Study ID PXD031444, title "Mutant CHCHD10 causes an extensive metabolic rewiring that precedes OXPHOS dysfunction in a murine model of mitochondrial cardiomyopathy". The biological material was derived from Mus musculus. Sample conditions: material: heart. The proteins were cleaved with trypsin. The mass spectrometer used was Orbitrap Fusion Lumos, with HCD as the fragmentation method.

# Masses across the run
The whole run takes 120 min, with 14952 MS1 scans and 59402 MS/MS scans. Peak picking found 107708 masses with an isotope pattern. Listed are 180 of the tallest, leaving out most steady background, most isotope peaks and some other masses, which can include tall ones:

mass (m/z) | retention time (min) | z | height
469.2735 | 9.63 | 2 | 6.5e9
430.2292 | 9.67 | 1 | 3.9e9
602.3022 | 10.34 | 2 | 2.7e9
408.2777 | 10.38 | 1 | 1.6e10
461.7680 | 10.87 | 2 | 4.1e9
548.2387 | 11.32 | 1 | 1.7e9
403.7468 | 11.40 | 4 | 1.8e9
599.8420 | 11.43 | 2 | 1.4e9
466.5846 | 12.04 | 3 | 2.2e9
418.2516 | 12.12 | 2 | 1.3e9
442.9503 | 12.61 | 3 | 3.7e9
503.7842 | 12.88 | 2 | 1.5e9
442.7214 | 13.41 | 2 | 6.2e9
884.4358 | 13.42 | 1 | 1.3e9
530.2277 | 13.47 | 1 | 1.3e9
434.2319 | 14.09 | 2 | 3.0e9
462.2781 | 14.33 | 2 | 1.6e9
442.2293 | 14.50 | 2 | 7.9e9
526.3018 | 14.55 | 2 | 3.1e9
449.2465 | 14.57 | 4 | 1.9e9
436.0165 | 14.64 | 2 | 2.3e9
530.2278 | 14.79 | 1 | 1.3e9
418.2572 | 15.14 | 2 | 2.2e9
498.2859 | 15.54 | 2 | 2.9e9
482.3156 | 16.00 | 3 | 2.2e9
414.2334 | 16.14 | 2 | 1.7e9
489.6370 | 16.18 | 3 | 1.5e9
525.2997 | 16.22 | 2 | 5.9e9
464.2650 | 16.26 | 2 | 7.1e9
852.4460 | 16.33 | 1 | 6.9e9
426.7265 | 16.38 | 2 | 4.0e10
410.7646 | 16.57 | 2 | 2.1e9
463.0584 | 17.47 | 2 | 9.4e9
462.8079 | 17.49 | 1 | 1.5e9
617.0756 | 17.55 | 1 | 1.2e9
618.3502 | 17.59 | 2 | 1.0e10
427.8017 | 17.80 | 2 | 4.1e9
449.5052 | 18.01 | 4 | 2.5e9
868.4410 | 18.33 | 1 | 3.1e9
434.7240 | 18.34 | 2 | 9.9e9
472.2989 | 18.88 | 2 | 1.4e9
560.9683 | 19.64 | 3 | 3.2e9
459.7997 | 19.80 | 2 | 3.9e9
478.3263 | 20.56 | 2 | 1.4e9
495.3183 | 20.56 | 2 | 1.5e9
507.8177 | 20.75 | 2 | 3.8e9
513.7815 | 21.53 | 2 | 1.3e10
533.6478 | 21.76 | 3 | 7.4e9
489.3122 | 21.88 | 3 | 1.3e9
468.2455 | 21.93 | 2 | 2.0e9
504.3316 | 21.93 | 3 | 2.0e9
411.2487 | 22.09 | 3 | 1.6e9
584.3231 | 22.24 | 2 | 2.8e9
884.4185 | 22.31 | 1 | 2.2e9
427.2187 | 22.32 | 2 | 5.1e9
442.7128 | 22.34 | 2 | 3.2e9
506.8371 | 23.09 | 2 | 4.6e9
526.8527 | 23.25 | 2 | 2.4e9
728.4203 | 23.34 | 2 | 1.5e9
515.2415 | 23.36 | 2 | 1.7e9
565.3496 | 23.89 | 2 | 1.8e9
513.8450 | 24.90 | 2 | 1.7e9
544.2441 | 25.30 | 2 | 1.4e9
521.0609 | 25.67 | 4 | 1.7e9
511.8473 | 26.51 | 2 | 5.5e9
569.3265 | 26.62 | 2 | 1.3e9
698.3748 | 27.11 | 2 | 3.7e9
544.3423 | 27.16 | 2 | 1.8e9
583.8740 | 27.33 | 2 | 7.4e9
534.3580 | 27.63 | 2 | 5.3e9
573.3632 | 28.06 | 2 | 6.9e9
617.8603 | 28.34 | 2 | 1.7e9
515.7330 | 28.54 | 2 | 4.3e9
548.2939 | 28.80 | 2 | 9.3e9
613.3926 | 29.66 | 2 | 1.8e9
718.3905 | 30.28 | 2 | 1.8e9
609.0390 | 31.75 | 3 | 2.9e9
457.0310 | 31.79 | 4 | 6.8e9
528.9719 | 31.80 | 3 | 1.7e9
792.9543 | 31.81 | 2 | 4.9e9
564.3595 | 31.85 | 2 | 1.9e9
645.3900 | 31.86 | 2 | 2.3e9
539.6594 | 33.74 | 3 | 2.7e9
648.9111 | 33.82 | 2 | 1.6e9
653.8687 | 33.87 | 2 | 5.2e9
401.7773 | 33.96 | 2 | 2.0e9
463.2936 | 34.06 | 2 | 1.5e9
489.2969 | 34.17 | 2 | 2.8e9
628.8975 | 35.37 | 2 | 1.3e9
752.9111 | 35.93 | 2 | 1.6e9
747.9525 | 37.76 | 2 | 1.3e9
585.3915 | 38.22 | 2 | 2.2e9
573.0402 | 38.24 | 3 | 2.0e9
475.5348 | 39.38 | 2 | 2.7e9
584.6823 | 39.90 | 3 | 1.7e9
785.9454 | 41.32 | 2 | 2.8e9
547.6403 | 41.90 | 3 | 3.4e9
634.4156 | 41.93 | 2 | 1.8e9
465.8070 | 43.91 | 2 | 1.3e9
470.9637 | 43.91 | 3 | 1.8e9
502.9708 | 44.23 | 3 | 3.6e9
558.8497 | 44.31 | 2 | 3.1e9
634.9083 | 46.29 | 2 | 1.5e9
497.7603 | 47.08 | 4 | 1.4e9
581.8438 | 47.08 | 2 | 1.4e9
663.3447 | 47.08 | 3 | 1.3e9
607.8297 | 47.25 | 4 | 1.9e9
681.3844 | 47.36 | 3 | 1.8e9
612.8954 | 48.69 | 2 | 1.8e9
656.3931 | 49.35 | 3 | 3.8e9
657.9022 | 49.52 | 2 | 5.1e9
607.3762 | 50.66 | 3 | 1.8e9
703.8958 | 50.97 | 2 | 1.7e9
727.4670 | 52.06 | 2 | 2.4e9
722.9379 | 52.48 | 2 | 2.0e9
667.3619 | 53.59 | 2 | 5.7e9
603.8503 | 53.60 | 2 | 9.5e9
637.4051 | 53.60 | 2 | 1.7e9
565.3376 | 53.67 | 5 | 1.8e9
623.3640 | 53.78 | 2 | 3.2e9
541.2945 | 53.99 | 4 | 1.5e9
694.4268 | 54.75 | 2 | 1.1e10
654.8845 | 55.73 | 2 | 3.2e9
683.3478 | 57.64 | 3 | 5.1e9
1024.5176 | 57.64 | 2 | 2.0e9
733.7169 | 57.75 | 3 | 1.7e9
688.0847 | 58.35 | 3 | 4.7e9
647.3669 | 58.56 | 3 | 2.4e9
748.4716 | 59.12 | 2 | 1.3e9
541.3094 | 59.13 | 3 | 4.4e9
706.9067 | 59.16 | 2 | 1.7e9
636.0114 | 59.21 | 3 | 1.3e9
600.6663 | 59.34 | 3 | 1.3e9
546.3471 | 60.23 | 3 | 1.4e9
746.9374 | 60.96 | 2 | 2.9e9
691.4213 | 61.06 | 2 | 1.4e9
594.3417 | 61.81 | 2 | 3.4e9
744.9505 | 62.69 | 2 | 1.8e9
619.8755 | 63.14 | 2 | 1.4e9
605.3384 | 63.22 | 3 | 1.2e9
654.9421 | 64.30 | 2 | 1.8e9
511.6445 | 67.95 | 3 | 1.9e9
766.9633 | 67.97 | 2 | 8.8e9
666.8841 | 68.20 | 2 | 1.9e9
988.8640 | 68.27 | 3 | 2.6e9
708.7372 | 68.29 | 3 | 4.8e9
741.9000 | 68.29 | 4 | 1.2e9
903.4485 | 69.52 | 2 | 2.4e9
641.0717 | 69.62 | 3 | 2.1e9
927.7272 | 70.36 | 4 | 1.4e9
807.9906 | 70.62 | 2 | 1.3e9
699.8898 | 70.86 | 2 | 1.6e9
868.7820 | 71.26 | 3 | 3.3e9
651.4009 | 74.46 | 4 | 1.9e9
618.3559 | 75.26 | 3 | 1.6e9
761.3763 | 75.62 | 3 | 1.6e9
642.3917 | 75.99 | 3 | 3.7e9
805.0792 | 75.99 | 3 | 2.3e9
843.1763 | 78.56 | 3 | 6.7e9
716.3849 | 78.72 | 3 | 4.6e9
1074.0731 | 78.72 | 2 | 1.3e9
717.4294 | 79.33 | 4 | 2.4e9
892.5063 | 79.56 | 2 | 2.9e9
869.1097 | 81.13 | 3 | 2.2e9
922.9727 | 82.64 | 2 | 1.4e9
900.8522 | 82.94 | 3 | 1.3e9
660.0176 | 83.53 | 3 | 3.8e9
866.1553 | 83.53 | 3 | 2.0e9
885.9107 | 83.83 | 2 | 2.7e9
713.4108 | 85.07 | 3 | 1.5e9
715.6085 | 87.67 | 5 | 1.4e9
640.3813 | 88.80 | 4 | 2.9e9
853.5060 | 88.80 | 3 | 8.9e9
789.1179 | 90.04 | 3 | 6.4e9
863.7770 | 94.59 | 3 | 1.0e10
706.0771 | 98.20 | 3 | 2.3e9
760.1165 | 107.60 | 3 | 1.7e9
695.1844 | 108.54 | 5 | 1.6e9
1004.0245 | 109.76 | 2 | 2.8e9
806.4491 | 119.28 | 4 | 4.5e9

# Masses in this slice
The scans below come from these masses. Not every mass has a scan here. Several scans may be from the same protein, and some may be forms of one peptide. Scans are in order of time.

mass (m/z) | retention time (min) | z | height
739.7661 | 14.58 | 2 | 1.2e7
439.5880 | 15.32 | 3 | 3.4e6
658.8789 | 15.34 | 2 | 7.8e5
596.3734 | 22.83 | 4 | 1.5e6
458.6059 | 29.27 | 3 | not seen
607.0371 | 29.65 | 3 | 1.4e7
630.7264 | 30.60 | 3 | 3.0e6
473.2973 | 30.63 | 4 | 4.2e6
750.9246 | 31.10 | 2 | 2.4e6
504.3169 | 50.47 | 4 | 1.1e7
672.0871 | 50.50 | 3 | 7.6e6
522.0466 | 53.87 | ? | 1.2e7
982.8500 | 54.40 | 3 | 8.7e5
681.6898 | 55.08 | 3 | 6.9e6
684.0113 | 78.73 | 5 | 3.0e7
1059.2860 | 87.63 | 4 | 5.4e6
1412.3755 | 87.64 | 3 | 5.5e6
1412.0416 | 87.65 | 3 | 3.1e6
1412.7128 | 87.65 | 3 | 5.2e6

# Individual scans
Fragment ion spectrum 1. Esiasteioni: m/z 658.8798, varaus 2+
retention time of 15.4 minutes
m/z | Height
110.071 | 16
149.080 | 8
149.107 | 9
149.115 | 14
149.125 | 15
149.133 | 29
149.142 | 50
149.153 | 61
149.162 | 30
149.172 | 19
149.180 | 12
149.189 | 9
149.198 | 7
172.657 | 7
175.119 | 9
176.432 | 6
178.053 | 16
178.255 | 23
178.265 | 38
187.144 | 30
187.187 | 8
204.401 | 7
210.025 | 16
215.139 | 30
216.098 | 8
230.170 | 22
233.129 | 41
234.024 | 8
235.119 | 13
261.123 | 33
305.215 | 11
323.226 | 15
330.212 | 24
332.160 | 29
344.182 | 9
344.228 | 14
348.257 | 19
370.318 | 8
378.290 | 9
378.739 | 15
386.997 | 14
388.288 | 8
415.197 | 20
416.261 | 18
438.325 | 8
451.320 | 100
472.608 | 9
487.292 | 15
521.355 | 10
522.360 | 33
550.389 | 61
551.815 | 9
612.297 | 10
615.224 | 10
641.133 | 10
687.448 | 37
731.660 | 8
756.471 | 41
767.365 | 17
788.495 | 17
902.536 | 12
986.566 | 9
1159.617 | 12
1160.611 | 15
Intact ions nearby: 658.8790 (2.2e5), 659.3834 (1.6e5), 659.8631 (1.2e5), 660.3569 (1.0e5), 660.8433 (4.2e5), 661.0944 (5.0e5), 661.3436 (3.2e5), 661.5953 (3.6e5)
ID: TLEANTHVK(+304.21)
Estimated confidence: secure, 99%
Source protein: Tropomodulin-3 (Tmod3, Q9JHJ0)
Fragment ions: immonium H = 110.071, a2+ = 187.144, b2+ = 215.139, intact tag = 305.215, b3+ = 344.182, y1+ = 451.320, y6++ = 487.292, y2+ = 550.389, y7++ = 551.815, b6-H2O+ = 612.297, y3+ = 687.448, b7+ = 767.365, y4+ = 788.495, y5+ = 902.536

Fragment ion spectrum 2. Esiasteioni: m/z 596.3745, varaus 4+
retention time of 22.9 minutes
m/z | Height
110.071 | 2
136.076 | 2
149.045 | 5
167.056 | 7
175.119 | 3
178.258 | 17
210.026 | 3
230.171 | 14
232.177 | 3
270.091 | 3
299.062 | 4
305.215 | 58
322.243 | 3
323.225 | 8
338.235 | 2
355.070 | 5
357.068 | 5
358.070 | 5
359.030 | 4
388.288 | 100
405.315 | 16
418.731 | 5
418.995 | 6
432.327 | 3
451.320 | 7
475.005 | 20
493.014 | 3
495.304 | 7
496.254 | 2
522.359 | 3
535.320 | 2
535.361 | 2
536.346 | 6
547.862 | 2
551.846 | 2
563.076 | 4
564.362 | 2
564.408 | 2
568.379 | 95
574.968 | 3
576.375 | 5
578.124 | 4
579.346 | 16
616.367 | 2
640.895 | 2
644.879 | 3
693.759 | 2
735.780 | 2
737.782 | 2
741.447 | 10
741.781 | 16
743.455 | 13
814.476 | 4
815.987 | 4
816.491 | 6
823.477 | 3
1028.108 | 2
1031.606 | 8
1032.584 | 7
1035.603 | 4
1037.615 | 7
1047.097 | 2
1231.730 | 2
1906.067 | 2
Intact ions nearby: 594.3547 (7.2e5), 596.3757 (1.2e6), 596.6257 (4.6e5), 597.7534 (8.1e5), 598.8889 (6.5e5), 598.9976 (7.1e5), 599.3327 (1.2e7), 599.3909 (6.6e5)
ID: (+304.21)-K(+304.21)HDLEGPNK(+304.21)K(+304.21)
Estimated confidence: probable, 90%
Source protein: Spectrin beta chain (Sptb, Q3UGX2)
Fragment ions: immonium H = 110.071, intact tag = 305.215, y1+ = 451.320, b3++ = 495.304, y4++ = 547.862, b4++ = 551.846, y5++ = 576.375, b5++ = 616.367, y6++ = 640.895, b6++ = 644.879, y9-H2O++ = 814.476, y9++ = 823.477, b5+ = 1231.730

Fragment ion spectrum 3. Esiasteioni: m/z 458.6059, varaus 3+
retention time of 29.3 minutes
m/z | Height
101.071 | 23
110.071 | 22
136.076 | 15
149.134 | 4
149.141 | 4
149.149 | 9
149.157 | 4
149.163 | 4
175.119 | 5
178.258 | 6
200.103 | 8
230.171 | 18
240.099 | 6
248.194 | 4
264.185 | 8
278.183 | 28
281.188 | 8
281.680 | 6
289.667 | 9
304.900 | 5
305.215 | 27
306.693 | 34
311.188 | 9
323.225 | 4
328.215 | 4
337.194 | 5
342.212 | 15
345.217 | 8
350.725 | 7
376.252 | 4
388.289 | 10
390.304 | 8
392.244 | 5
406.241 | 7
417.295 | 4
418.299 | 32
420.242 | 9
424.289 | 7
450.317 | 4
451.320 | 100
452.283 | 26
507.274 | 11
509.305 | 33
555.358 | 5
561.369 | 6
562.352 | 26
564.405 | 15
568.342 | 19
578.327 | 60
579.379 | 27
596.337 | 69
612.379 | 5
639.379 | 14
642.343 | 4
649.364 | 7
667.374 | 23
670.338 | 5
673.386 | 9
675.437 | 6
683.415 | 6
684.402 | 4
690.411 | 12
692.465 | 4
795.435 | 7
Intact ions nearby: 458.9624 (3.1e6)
ID: (+304.21)-FGSAQQK(+304.21)
Estimated confidence: secure, 99%
Source protein: Short-chain specific acyl-CoA dehydrogenase, mitochondrial (Acads, Q07417)
Fragment ions: immonium Q = 101.071, internal AQ = 200.103, y2-NH3++ = 281.680, intact tag = 305.215, a1+ = 424.289, y1+ = 451.320, b1+ = 452.283, b2+ = 509.305, y2-H2O+ = 561.369, y2-NH3+ = 562.352, a3+ = 568.342, b3-H2O+ = 578.327, y2+ = 579.379, b3+ = 596.337, a4+ = 639.379, b4-H2O+ = 649.364, b4+ = 667.374, y3-NH3+ = 690.411, b5+ = 795.435

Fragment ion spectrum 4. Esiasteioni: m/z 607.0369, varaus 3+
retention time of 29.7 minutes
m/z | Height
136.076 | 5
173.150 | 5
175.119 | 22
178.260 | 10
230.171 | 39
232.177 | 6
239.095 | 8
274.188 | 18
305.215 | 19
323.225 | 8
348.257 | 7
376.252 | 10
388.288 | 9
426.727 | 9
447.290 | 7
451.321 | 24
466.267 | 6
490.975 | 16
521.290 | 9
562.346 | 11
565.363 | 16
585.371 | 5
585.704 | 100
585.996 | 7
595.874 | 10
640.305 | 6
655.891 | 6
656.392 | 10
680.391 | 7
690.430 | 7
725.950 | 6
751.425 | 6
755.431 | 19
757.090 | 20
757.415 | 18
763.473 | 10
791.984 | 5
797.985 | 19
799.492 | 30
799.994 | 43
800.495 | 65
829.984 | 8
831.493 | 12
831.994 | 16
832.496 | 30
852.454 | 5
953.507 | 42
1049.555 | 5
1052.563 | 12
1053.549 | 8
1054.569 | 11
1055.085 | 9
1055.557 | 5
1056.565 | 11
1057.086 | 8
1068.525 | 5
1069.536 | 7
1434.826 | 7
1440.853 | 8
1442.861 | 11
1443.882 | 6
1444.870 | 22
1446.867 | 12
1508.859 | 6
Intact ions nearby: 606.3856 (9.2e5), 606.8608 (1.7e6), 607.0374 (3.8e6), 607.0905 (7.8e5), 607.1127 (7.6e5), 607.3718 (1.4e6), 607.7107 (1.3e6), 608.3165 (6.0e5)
ID: (+304.21)-AAM(+15.99)LK(+304.21)DNK(+304.21)
Estimated confidence: probable, 90%
Source protein: Short-chain specific acyl-CoA dehydrogenase, mitochondrial (Acads, Q07417)
Fragment ions: intact tag = 305.215, a1+ = 348.257, b1+ = 376.252, b2+ = 447.290, y1+ = 451.321, y2+ = 565.363, p-CH4SO+++ = 585.704, y3+ = 680.391

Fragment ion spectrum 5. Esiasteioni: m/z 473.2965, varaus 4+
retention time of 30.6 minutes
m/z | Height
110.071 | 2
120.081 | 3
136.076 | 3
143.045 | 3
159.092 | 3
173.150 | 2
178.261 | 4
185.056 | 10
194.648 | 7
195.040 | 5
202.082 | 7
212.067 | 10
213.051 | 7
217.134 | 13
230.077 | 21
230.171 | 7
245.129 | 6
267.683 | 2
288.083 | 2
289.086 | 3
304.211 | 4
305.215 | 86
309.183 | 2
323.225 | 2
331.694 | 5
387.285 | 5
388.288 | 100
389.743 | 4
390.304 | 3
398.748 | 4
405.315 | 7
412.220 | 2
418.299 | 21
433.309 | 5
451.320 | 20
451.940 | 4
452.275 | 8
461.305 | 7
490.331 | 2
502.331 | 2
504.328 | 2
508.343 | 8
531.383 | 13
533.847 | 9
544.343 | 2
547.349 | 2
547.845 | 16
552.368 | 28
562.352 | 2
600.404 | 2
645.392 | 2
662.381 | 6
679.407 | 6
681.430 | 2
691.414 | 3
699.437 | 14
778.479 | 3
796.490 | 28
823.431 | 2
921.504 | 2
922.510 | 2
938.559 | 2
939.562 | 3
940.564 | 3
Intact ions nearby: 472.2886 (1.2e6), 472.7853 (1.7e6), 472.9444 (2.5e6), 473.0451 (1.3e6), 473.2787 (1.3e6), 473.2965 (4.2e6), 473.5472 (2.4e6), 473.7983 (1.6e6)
ID: DNK(+304.21)K(+304.21)PFTK(+304.21)
Estimated confidence: secure, 99%
Source protein: Short-chain specific acyl-CoA dehydrogenase, mitochondrial (Acads, Q07417)
Fragment ions: immonium F = 120.081, a2+ = 202.082, b2-H2O+ = 212.067, b2-NH3+ = 213.051, b2+ = 230.077, y2-H2O++ = 267.683, intact tag = 305.215, b3++ = 331.694, y4-H2O++ = 389.743, y4++ = 398.748, y1-H2O+ = 433.309, y1+ = 451.320, b4++ = 547.845, y2+ = 552.368, b3+ = 662.381, y3-H2O+ = 681.430, y3+ = 699.437, y4-H2O+ = 778.479, y4+ = 796.490

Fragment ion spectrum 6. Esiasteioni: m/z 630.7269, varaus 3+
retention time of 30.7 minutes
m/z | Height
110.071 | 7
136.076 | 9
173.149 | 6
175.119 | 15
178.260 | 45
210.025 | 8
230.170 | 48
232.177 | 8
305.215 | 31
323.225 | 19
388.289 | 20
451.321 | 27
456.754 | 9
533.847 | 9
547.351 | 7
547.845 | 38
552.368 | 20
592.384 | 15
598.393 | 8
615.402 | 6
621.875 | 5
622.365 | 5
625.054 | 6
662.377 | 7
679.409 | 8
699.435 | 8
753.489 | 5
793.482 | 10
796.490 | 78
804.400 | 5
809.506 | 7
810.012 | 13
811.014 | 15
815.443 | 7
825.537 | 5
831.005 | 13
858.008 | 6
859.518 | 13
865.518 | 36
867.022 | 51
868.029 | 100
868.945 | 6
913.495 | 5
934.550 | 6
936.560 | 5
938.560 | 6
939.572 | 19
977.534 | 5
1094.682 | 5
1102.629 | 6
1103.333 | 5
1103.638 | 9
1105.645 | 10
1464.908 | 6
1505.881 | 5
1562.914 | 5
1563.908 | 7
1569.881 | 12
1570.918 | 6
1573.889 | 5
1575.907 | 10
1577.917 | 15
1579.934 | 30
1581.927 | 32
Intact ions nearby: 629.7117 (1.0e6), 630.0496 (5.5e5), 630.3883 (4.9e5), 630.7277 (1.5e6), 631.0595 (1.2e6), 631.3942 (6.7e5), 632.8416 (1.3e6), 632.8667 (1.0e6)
Same neutral mass as scan 5, at another charge and at about the same time. The peaks in common include scan 5's b3+, b4++, y1+, y2+, y3+ and y4+.
ID: DNK(+304.21)K(+304.21)PFTK(+304.21)
Estimated confidence: secure, 99%
Source protein: Short-chain specific acyl-CoA dehydrogenase, mitochondrial (Acads, Q07417)
Fragment ions: intact tag = 305.215, y1+ = 451.321, b4++ = 547.845, y2+ = 552.368, y7+++ = 592.384, p-NH3+++ = 625.054, b3+ = 662.377, y3+ = 699.435, y4+ = 796.490, b4+ = 1094.682

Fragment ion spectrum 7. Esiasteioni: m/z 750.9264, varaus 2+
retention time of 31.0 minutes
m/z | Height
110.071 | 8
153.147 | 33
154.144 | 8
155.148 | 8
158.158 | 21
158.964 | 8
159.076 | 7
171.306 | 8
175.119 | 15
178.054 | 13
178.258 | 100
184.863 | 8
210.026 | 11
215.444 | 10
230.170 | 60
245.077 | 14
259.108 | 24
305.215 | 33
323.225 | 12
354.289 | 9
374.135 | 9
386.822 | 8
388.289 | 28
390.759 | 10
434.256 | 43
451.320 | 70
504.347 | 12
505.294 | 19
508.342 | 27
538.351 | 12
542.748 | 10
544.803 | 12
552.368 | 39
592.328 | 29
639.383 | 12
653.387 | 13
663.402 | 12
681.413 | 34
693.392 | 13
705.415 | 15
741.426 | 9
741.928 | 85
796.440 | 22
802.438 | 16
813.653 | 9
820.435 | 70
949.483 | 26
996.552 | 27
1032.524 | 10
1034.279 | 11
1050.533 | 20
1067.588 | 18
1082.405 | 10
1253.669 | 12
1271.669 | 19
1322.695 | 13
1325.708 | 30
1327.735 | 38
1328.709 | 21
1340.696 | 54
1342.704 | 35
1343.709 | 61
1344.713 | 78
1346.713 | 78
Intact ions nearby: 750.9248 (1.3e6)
ID: (+304.21)-EASLDETK(+304.21)
Estimated confidence: secure, 99%
Source protein: E3 ubiquitin-protein ligase HUWE1 (Huwe1, Q7TMY8)
Fragment ions: intact tag = 305.215, b1+ = 434.256, y1+ = 451.320, b2+ = 505.294, y2+ = 552.368, b3+ = 592.328, y3-H2O+ = 663.402, y3+ = 681.413, b4+ = 705.415, p-H2O++ = 741.928, y4+ = 796.440, b5-H2O+ = 802.438, b5+ = 820.435, b6+ = 949.483, y6+ = 996.552, b7-H2O+ = 1032.524, b7+ = 1050.533, y7+ = 1067.588

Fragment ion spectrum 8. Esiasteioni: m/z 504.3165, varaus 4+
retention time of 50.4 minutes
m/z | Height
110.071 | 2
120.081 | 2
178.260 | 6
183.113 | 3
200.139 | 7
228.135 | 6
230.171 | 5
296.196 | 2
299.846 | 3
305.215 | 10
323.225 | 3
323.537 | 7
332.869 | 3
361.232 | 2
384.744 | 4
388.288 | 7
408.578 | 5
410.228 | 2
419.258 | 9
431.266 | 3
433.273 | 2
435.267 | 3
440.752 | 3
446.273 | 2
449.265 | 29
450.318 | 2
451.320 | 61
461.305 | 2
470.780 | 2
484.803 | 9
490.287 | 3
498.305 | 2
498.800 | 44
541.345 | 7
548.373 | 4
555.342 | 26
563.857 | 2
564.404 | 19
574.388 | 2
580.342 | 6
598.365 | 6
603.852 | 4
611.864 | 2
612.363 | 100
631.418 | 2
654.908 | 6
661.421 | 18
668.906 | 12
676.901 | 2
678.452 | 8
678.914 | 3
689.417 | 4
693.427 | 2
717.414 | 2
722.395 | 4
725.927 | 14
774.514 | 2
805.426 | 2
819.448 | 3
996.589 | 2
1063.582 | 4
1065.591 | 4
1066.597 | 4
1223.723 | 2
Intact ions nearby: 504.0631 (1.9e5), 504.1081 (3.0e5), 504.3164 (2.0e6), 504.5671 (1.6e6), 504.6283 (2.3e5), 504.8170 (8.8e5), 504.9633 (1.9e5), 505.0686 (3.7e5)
ID: (+304.21)-GIRHEVININLK(+304.21)
Estimated confidence: secure, 99%
Source protein: Glutathione S-transferase omega-1 (Gsto1, O09131) (or a close relative)
Fragment ions: immonium H = 110.071, internal IN-CO = 200.139, internal IN = 228.135, b5+++ = 299.846, intact tag = 305.215, b6+++ = 332.869, b4++ = 384.744, b8+++ = 408.578, b5-NH3++ = 440.752, b9+++ = 446.273, b5++ = 449.265, y1+ = 451.320, b6-NH3++ = 490.287, b6++ = 498.800, b7++ = 555.342, y2+ = 564.404, b8-NH3++ = 603.852, b8++ = 612.363, b3+ = 631.418, y3-NH3+ = 661.421, b9++ = 668.906, y3+ = 678.452, b10-NH3++ = 717.414, b10++ = 725.927, b6+ = 996.589, b8+ = 1223.723

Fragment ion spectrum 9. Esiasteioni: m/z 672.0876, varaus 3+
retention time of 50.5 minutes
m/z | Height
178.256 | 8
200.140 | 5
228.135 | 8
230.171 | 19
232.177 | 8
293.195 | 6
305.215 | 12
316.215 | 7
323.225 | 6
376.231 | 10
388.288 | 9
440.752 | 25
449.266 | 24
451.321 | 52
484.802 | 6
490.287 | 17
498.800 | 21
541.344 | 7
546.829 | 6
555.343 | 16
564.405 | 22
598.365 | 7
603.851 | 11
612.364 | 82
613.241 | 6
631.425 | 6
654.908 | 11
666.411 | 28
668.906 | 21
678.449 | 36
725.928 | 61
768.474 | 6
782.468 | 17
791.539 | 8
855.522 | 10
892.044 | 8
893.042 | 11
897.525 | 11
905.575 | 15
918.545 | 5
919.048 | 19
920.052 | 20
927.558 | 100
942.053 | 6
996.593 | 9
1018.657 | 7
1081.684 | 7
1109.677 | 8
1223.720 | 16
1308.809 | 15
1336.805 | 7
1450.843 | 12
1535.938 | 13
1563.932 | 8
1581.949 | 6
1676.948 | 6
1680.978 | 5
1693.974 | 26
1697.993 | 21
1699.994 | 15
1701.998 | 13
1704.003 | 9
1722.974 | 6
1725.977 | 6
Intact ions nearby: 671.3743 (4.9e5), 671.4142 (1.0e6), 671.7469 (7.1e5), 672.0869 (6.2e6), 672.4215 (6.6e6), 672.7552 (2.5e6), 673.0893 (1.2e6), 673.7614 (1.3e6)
The same neutral mass as scan 8, in a different charge state and at about the same time. Recurring here: scan 8's b7++, b8+, b8++, b9++, b10++, y1+, y2+ and y3+.
ID: (+304.21)-GIRHEVININLK(+304.21)
Estimated confidence: secure, 99%
Source protein: Glutathione S-transferase omega-1 (Gsto1, O09131) (or a close relative)
Fragment ions: internal IN-CO = 200.140, internal IN = 228.135, intact tag = 305.215, b3++ = 316.215, b4-NH3++ = 376.231, b5-NH3++ = 440.752, b5++ = 449.266, y1+ = 451.321, b6-NH3++ = 490.287, b6++ = 498.800, b7-NH3++ = 546.829, b7++ = 555.343, y2+ = 564.405, b8-NH3++ = 603.851, b8++ = 612.364, b3+ = 631.425, p-NH3+++ = 666.411, b9++ = 668.906, y3+ = 678.449, b10++ = 725.928, b4+ = 768.474, b11++ = 782.468, y4+ = 791.539, b5+ = 897.525, y5+ = 905.575, b6+ = 996.593, y6+ = 1018.657, a7+ = 1081.684, b7+ = 1109.677, b8+ = 1223.720, a9+ = 1308.809, b9+ = 1336.805, b10+ = 1450.843, a11+ = 1535.938, b11+ = 1563.932

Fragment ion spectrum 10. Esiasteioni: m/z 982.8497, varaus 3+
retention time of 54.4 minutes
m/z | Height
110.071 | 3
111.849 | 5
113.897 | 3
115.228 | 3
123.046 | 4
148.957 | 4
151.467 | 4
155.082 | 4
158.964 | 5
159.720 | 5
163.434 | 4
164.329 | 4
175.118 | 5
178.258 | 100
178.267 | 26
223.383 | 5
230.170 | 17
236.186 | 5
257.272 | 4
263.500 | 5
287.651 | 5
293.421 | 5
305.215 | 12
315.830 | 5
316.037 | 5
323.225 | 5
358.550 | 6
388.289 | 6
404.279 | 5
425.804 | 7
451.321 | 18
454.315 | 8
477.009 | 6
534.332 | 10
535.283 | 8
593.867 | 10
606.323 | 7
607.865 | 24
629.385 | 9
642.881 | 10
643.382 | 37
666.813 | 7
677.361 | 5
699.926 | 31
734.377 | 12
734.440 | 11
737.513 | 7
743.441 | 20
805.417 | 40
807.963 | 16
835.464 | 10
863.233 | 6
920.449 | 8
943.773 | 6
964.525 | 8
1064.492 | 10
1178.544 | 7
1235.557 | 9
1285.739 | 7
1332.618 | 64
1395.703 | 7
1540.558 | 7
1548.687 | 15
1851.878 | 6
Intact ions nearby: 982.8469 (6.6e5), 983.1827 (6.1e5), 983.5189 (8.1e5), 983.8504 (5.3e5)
ID: (+304.21)-K(+304.21)IGC(+57.02)FALSEPGNGSDAGAASTTAR
Estimated confidence: secure, 99%
Source protein: Short-chain specific acyl-CoA dehydrogenase, mitochondrial (Acads, Q07417)
Fragment ions: internal PG = 155.082, y1+ = 175.118, intact tag = 305.215, b2++ = 425.804, b3++ = 454.315, b4++ = 534.332, y5+ = 535.283, y6+ = 606.323, b5++ = 607.865, b6++ = 643.382, y15++ = 666.813, y7+ = 677.361, b7++ = 699.926, y8+ = 734.377, b8-H2O++ = 734.440, b1+ = 737.513, b8++ = 743.441, y9+ = 805.417, b9++ = 807.963, y10+ = 920.449, y12+ = 1064.492, y13+ = 1178.544, y14+ = 1235.557, y15+ = 1332.618, y17+ = 1548.687

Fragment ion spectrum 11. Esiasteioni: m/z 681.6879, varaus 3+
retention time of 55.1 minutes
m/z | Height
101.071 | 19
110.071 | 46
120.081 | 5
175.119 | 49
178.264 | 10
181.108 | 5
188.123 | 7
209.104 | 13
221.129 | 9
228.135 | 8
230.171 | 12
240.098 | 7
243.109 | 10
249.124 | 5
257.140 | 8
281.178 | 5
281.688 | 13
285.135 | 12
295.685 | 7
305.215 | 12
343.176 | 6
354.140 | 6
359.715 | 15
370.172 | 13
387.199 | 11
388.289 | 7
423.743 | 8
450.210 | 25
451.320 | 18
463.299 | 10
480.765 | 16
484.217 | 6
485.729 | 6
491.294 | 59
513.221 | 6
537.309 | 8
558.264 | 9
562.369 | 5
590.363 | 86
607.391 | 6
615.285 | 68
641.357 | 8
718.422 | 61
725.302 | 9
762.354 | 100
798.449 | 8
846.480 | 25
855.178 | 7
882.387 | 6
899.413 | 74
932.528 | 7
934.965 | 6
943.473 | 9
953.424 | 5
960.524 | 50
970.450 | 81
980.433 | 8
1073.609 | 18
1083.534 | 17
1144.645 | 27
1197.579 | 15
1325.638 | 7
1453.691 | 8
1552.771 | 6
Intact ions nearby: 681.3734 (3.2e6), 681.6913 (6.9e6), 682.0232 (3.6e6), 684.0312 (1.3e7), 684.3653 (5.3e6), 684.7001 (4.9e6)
ID: (+304.21)-WVQQNIAHFGGNPDR
Estimated confidence: secure, 99%
Source protein: Carboxylic ester hydrolase (Ces2g, E9PV38)
Fragment ions: immonium Q = 101.071, immonium H = 110.071, immonium F = 120.081, y1+ = 175.119, internal AH-CO = 181.108, internal AH = 209.104, internal VQ = 228.135, internal QN = 243.109, internal HF-CO = 257.140, internal HF = 285.135, intact tag = 305.215, y3-NH3+ = 370.172, y3+ = 387.199, y8++ = 450.210, a1+ = 463.299, y4-NH3+ = 484.217, y9++ = 485.729, b1+ = 491.294, y5+ = 558.264, a2+ = 562.369, b2+ = 590.363, y6+ = 615.285, b8++ = 641.357, b3+ = 718.422, y7+ = 762.354, b4+ = 846.480, y8-NH3+ = 882.387, y8+ = 899.413, a5+ = 932.528, b14++ = 934.965, y9-NH3+ = 953.424, b5+ = 960.524, y9+ = 970.450, b6+ = 1073.609, y10+ = 1083.534, b7+ = 1144.645, y11+ = 1197.579, y12+ = 1325.638, y13+ = 1453.691, y14+ = 1552.771

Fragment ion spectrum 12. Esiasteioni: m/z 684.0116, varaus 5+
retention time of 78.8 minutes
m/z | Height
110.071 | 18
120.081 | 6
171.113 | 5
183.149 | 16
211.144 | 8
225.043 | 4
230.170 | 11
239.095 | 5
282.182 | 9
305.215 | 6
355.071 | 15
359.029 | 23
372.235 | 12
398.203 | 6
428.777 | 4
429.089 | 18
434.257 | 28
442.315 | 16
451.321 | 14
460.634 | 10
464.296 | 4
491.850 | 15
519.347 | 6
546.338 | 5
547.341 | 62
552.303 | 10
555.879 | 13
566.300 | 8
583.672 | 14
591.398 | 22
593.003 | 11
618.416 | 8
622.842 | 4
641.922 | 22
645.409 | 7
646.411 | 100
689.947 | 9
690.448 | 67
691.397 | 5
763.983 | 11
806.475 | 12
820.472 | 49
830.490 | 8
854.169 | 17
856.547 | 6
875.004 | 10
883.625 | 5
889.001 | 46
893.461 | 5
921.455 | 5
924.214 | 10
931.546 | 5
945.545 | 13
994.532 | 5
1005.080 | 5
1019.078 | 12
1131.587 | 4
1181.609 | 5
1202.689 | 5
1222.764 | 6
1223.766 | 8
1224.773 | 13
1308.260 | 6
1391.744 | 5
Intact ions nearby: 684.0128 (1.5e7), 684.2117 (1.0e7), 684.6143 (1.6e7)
ID: (+304.21)-ELVPIAAQLDREHLFPTAQVK(+304.21)K(+304.21)
Estimated confidence: secure, 99%
Source protein: Short-chain specific acyl-CoA dehydrogenase, mitochondrial (Acads, Q07417)
Fragment ions: immonium H = 110.071, immonium F = 120.081, internal PI-CO = 183.149, internal PI = 211.144, internal PIA = 282.182, intact tag = 305.215, internal PTAQ = 398.203, b1+ = 434.257, y2++ = 442.315, y1+ = 451.321, y7+++ = 460.634, y3++ = 491.850, a2+ = 519.347, b2+ = 547.341, y4++ = 555.879, y5++ = 591.398, b13+++ = 593.003, a3+ = 618.416, y6++ = 641.922, b3+ = 646.411, y7++ = 690.448, y8++ = 763.983, b12++ = 820.472, y16+++ = 830.490, y17+++ = 854.169, b5+ = 856.547, y2+ = 883.625, b13++ = 889.001, y19+++ = 924.214, b14++ = 945.545, b15++ = 1019.078

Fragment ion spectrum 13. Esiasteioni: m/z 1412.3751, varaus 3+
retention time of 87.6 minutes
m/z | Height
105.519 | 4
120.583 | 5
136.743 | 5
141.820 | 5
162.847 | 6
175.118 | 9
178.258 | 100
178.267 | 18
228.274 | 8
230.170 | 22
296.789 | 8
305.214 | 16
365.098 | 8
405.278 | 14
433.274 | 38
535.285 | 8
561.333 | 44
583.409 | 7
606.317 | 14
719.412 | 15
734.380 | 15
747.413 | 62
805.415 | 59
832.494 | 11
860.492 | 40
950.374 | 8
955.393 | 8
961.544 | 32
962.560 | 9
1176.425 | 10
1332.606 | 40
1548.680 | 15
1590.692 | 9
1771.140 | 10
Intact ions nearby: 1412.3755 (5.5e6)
Compared with scan 10, the neutral mass is about 1288.58 Da heavier. The peaks in common include that scan's y1+, y5+, y6+, y8+, y9+, y15+ and y17+.
ID: (+304.21)-QQWITPFTN(+0.98)GDK(+304.21)IGC(+57.02)FALSEPGNGSDAGAASTTAR
Estimated confidence: favoured, 65%
Lower-ranked matches: (+304.21)-QQWITPFTNGDK(+304.21)IGC(+57.02)FALSEPGNGSDAGAASTTAR isolated at M+1 - outside chance, 25%
Source protein: Short-chain specific acyl-CoA dehydrogenase, mitochondrial (Acads, Q07417)
Fragment ions (best match): y1+ = 175.118, intact tag = 305.214, a1+ = 405.278, b1+ = 433.274, y5+ = 535.285, b2+ = 561.333, y6+ = 606.317, a3+ = 719.412, y8+ = 734.380, b3+ = 747.413, y9+ = 805.415, a4+ = 832.494, b4+ = 860.492, b5+ = 961.544, y15+ = 1332.606, y17+ = 1548.680

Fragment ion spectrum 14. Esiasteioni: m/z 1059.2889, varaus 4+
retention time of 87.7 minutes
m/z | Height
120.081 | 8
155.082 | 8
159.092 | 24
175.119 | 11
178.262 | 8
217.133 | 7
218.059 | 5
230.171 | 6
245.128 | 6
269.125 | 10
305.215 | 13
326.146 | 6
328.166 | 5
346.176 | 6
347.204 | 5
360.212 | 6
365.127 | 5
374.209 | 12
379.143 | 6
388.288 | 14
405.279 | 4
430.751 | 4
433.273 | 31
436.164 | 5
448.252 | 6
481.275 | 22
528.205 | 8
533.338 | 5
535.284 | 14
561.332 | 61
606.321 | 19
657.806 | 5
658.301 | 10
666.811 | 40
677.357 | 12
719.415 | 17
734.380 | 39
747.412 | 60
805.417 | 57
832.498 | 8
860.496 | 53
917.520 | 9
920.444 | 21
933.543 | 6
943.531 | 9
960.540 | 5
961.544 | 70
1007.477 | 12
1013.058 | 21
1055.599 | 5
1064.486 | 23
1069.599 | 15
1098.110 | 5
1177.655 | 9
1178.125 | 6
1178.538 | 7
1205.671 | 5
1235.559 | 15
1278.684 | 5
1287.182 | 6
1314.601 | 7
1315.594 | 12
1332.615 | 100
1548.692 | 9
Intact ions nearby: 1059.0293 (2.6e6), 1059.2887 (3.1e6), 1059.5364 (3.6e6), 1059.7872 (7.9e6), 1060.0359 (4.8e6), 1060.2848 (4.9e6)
Compared with scan 10, the neutral mass is about 1287.60 Da heavier. The peaks in common include that scan's y8+, y9+, y10+, y13+, y14+, y15+, y15++ and y17+. Shifted by that mass, divided by the ion's charge: that scan's b2++ to 1069.599 (b13++ here), b3++ to 1098.110 (b14++ here), b4++ to 1178.125 (b15++ here), b6++ to 1287.182 (b17++ here).
ID: (+304.21)-QQWITPFTNGDK(+304.21)IGC(+57.02)FALSEPGNGSDAGAASTTAR
Estimated confidence: secure, 99%
Source protein: Short-chain specific acyl-CoA dehydrogenase, mitochondrial (Acads, Q07417)
Fragment ions: immonium F = 120.081, internal PG = 155.082, immonium W = 159.092, y1+ = 175.119, internal PF-CO = 217.133, internal GC(+57.02) = 218.059, internal PF = 245.128, internal PGN = 269.125, intact tag = 305.215, internal PGNG = 326.146, internal TPF-H2O = 328.166, internal TPF = 346.176, y3+ = 347.204, internal GC(+57.02)F = 365.127, internal C(+57.02)FA = 379.143, a1+ = 405.279, b1+ = 433.273, internal GC(+57.02)FA = 436.164, y4+ = 448.252, internal PGNGSD = 528.205, a2+ = 533.338, y5+ = 535.284, b2+ = 561.332, y6+ = 606.321, y15-H2O++ = 657.806, y15-NH3++ = 658.301, y15++ = 666.811, y7+ = 677.357, a3+ = 719.415, y8+ = 734.380, b3+ = 747.412, y9+ = 805.417, a4+ = 832.498, b4+ = 860.496, y10+ = 920.444, a5+ = 933.543, b5-H2O+ = 943.531, b5+ = 961.544, y11+ = 1007.477, b12++ = 1013.058, b13++ = 1069.599, b14++ = 1098.110, b15++ = 1178.125, y13+ = 1178.538, b7+ = 1205.671, y14+ = 1235.559, b17++ = 1287.182, y15-H2O+ = 1314.601, y15-NH3+ = 1315.594, y15+ = 1332.615, y17+ = 1548.692

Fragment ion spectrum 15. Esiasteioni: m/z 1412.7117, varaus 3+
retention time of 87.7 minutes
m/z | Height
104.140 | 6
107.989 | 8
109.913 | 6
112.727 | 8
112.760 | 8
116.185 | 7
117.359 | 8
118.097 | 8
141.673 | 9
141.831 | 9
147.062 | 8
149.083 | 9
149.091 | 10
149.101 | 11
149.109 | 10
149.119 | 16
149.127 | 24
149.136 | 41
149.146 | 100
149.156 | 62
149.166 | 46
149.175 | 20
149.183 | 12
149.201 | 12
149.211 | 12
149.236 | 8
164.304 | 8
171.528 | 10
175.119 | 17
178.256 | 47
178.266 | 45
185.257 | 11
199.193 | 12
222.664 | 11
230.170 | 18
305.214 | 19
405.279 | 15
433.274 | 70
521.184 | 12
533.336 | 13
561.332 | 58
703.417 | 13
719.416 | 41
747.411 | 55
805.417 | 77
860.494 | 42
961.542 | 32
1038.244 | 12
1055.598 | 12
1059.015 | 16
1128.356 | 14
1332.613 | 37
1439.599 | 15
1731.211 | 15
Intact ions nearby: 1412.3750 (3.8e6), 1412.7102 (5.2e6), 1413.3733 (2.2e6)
ID: (+304.21)-QQWITPFTNGDK(+304.21)IGC(+57.02)FALSEPGNGSDAGAASTTAR isolated at M+2
Estimated confidence: outside chance, 35%
Lower-ranked matches: (+304.21)-QQWITPFTN(+0.98)GDK(+304.21)IGC(+57.02)FALSEPGNGSDAGAASTTAR isolated at M+1 - outside chance, 20%
Source protein: Short-chain specific acyl-CoA dehydrogenase, mitochondrial (Acads, Q07417), if the peptide is right
Fragment ions (best match): y1+ = 175.119, intact tag = 305.214, a1+ = 405.279, b1+ = 433.274, a2+ = 533.336, b2+ = 561.332, a3+ = 719.416, b3+ = 747.411, y9+ = 805.417, b4+ = 860.494, b5+ = 961.542, y15+ = 1332.613

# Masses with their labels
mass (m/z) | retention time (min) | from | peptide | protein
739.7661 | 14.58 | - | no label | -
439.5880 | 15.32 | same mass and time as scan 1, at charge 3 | TLEANTHVK(+304.21) | Tmod3
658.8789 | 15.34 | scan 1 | TLEANTHVK(+304.21) | Tmod3
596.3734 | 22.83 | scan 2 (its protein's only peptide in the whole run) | (+304.21)-K(+304.21)HDLEGPNK(+304.21)K(+304.21) | Sptb (rests on one peptide)
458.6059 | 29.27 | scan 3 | (+304.21)-FGSAQQK(+304.21) | Acads
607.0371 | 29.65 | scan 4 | (+304.21)-AAM(+15.99)LK(+304.21)DNK(+304.21) | Acads
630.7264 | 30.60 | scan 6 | DNK(+304.21)K(+304.21)PFTK(+304.21) | Acads
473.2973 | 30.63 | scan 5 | DNK(+304.21)K(+304.21)PFTK(+304.21) | Acads
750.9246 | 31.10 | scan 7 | (+304.21)-EASLDETK(+304.21) | Huwe1
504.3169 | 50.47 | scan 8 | (+304.21)-GIRHEVININLK(+304.21) | Gsto1 (or a close relative)
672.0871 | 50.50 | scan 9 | (+304.21)-GIRHEVININLK(+304.21) | Gsto1 (or a close relative)
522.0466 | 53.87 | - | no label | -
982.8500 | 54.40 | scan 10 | (+304.21)-K(+304.21)IGC(+57.02)FALSEPGNGSDAGAASTTAR | Acads
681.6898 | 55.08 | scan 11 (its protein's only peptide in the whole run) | (+304.21)-WVQQNIAHFGGNPDR | Ces2g (rests on one peptide)
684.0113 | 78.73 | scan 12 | (+304.21)-ELVPIAAQLDREHLFPTAQVK(+304.21)K(+304.21) | Acads
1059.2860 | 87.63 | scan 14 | (+304.21)-QQWITPFTNGDK(+304.21)IGC(+57.02)FALSEPGNGSDAGAASTTAR | Acads
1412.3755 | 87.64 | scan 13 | (+304.21)-QQWITPFTN(+0.98)GDK(+304.21)IGC(+57.02)FALSEPGNGSDAGAASTTAR (uncertain) | Acads
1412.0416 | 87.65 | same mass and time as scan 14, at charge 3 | (+304.21)-QQWITPFTNGDK(+304.21)IGC(+57.02)FALSEPGNGSDAGAASTTAR | Acads
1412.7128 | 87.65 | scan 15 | (+304.21)-QQWITPFTNGDK(+304.21)IGC(+57.02)FALSEPGNGSDAGAASTTAR isolated at M+2 (only a guess) | Acads, if the peptide is right

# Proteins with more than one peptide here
- Scans 3, 4, 5, 6, 10, 12, 13 and 14: 6 peptides of Short-chain specific acyl-CoA dehydrogenase, mitochondrial (Acads, Q07417). These scans cover residues 52-73, 130-171 and 331-343 of its 412 residues. Scan 15 may belong here too.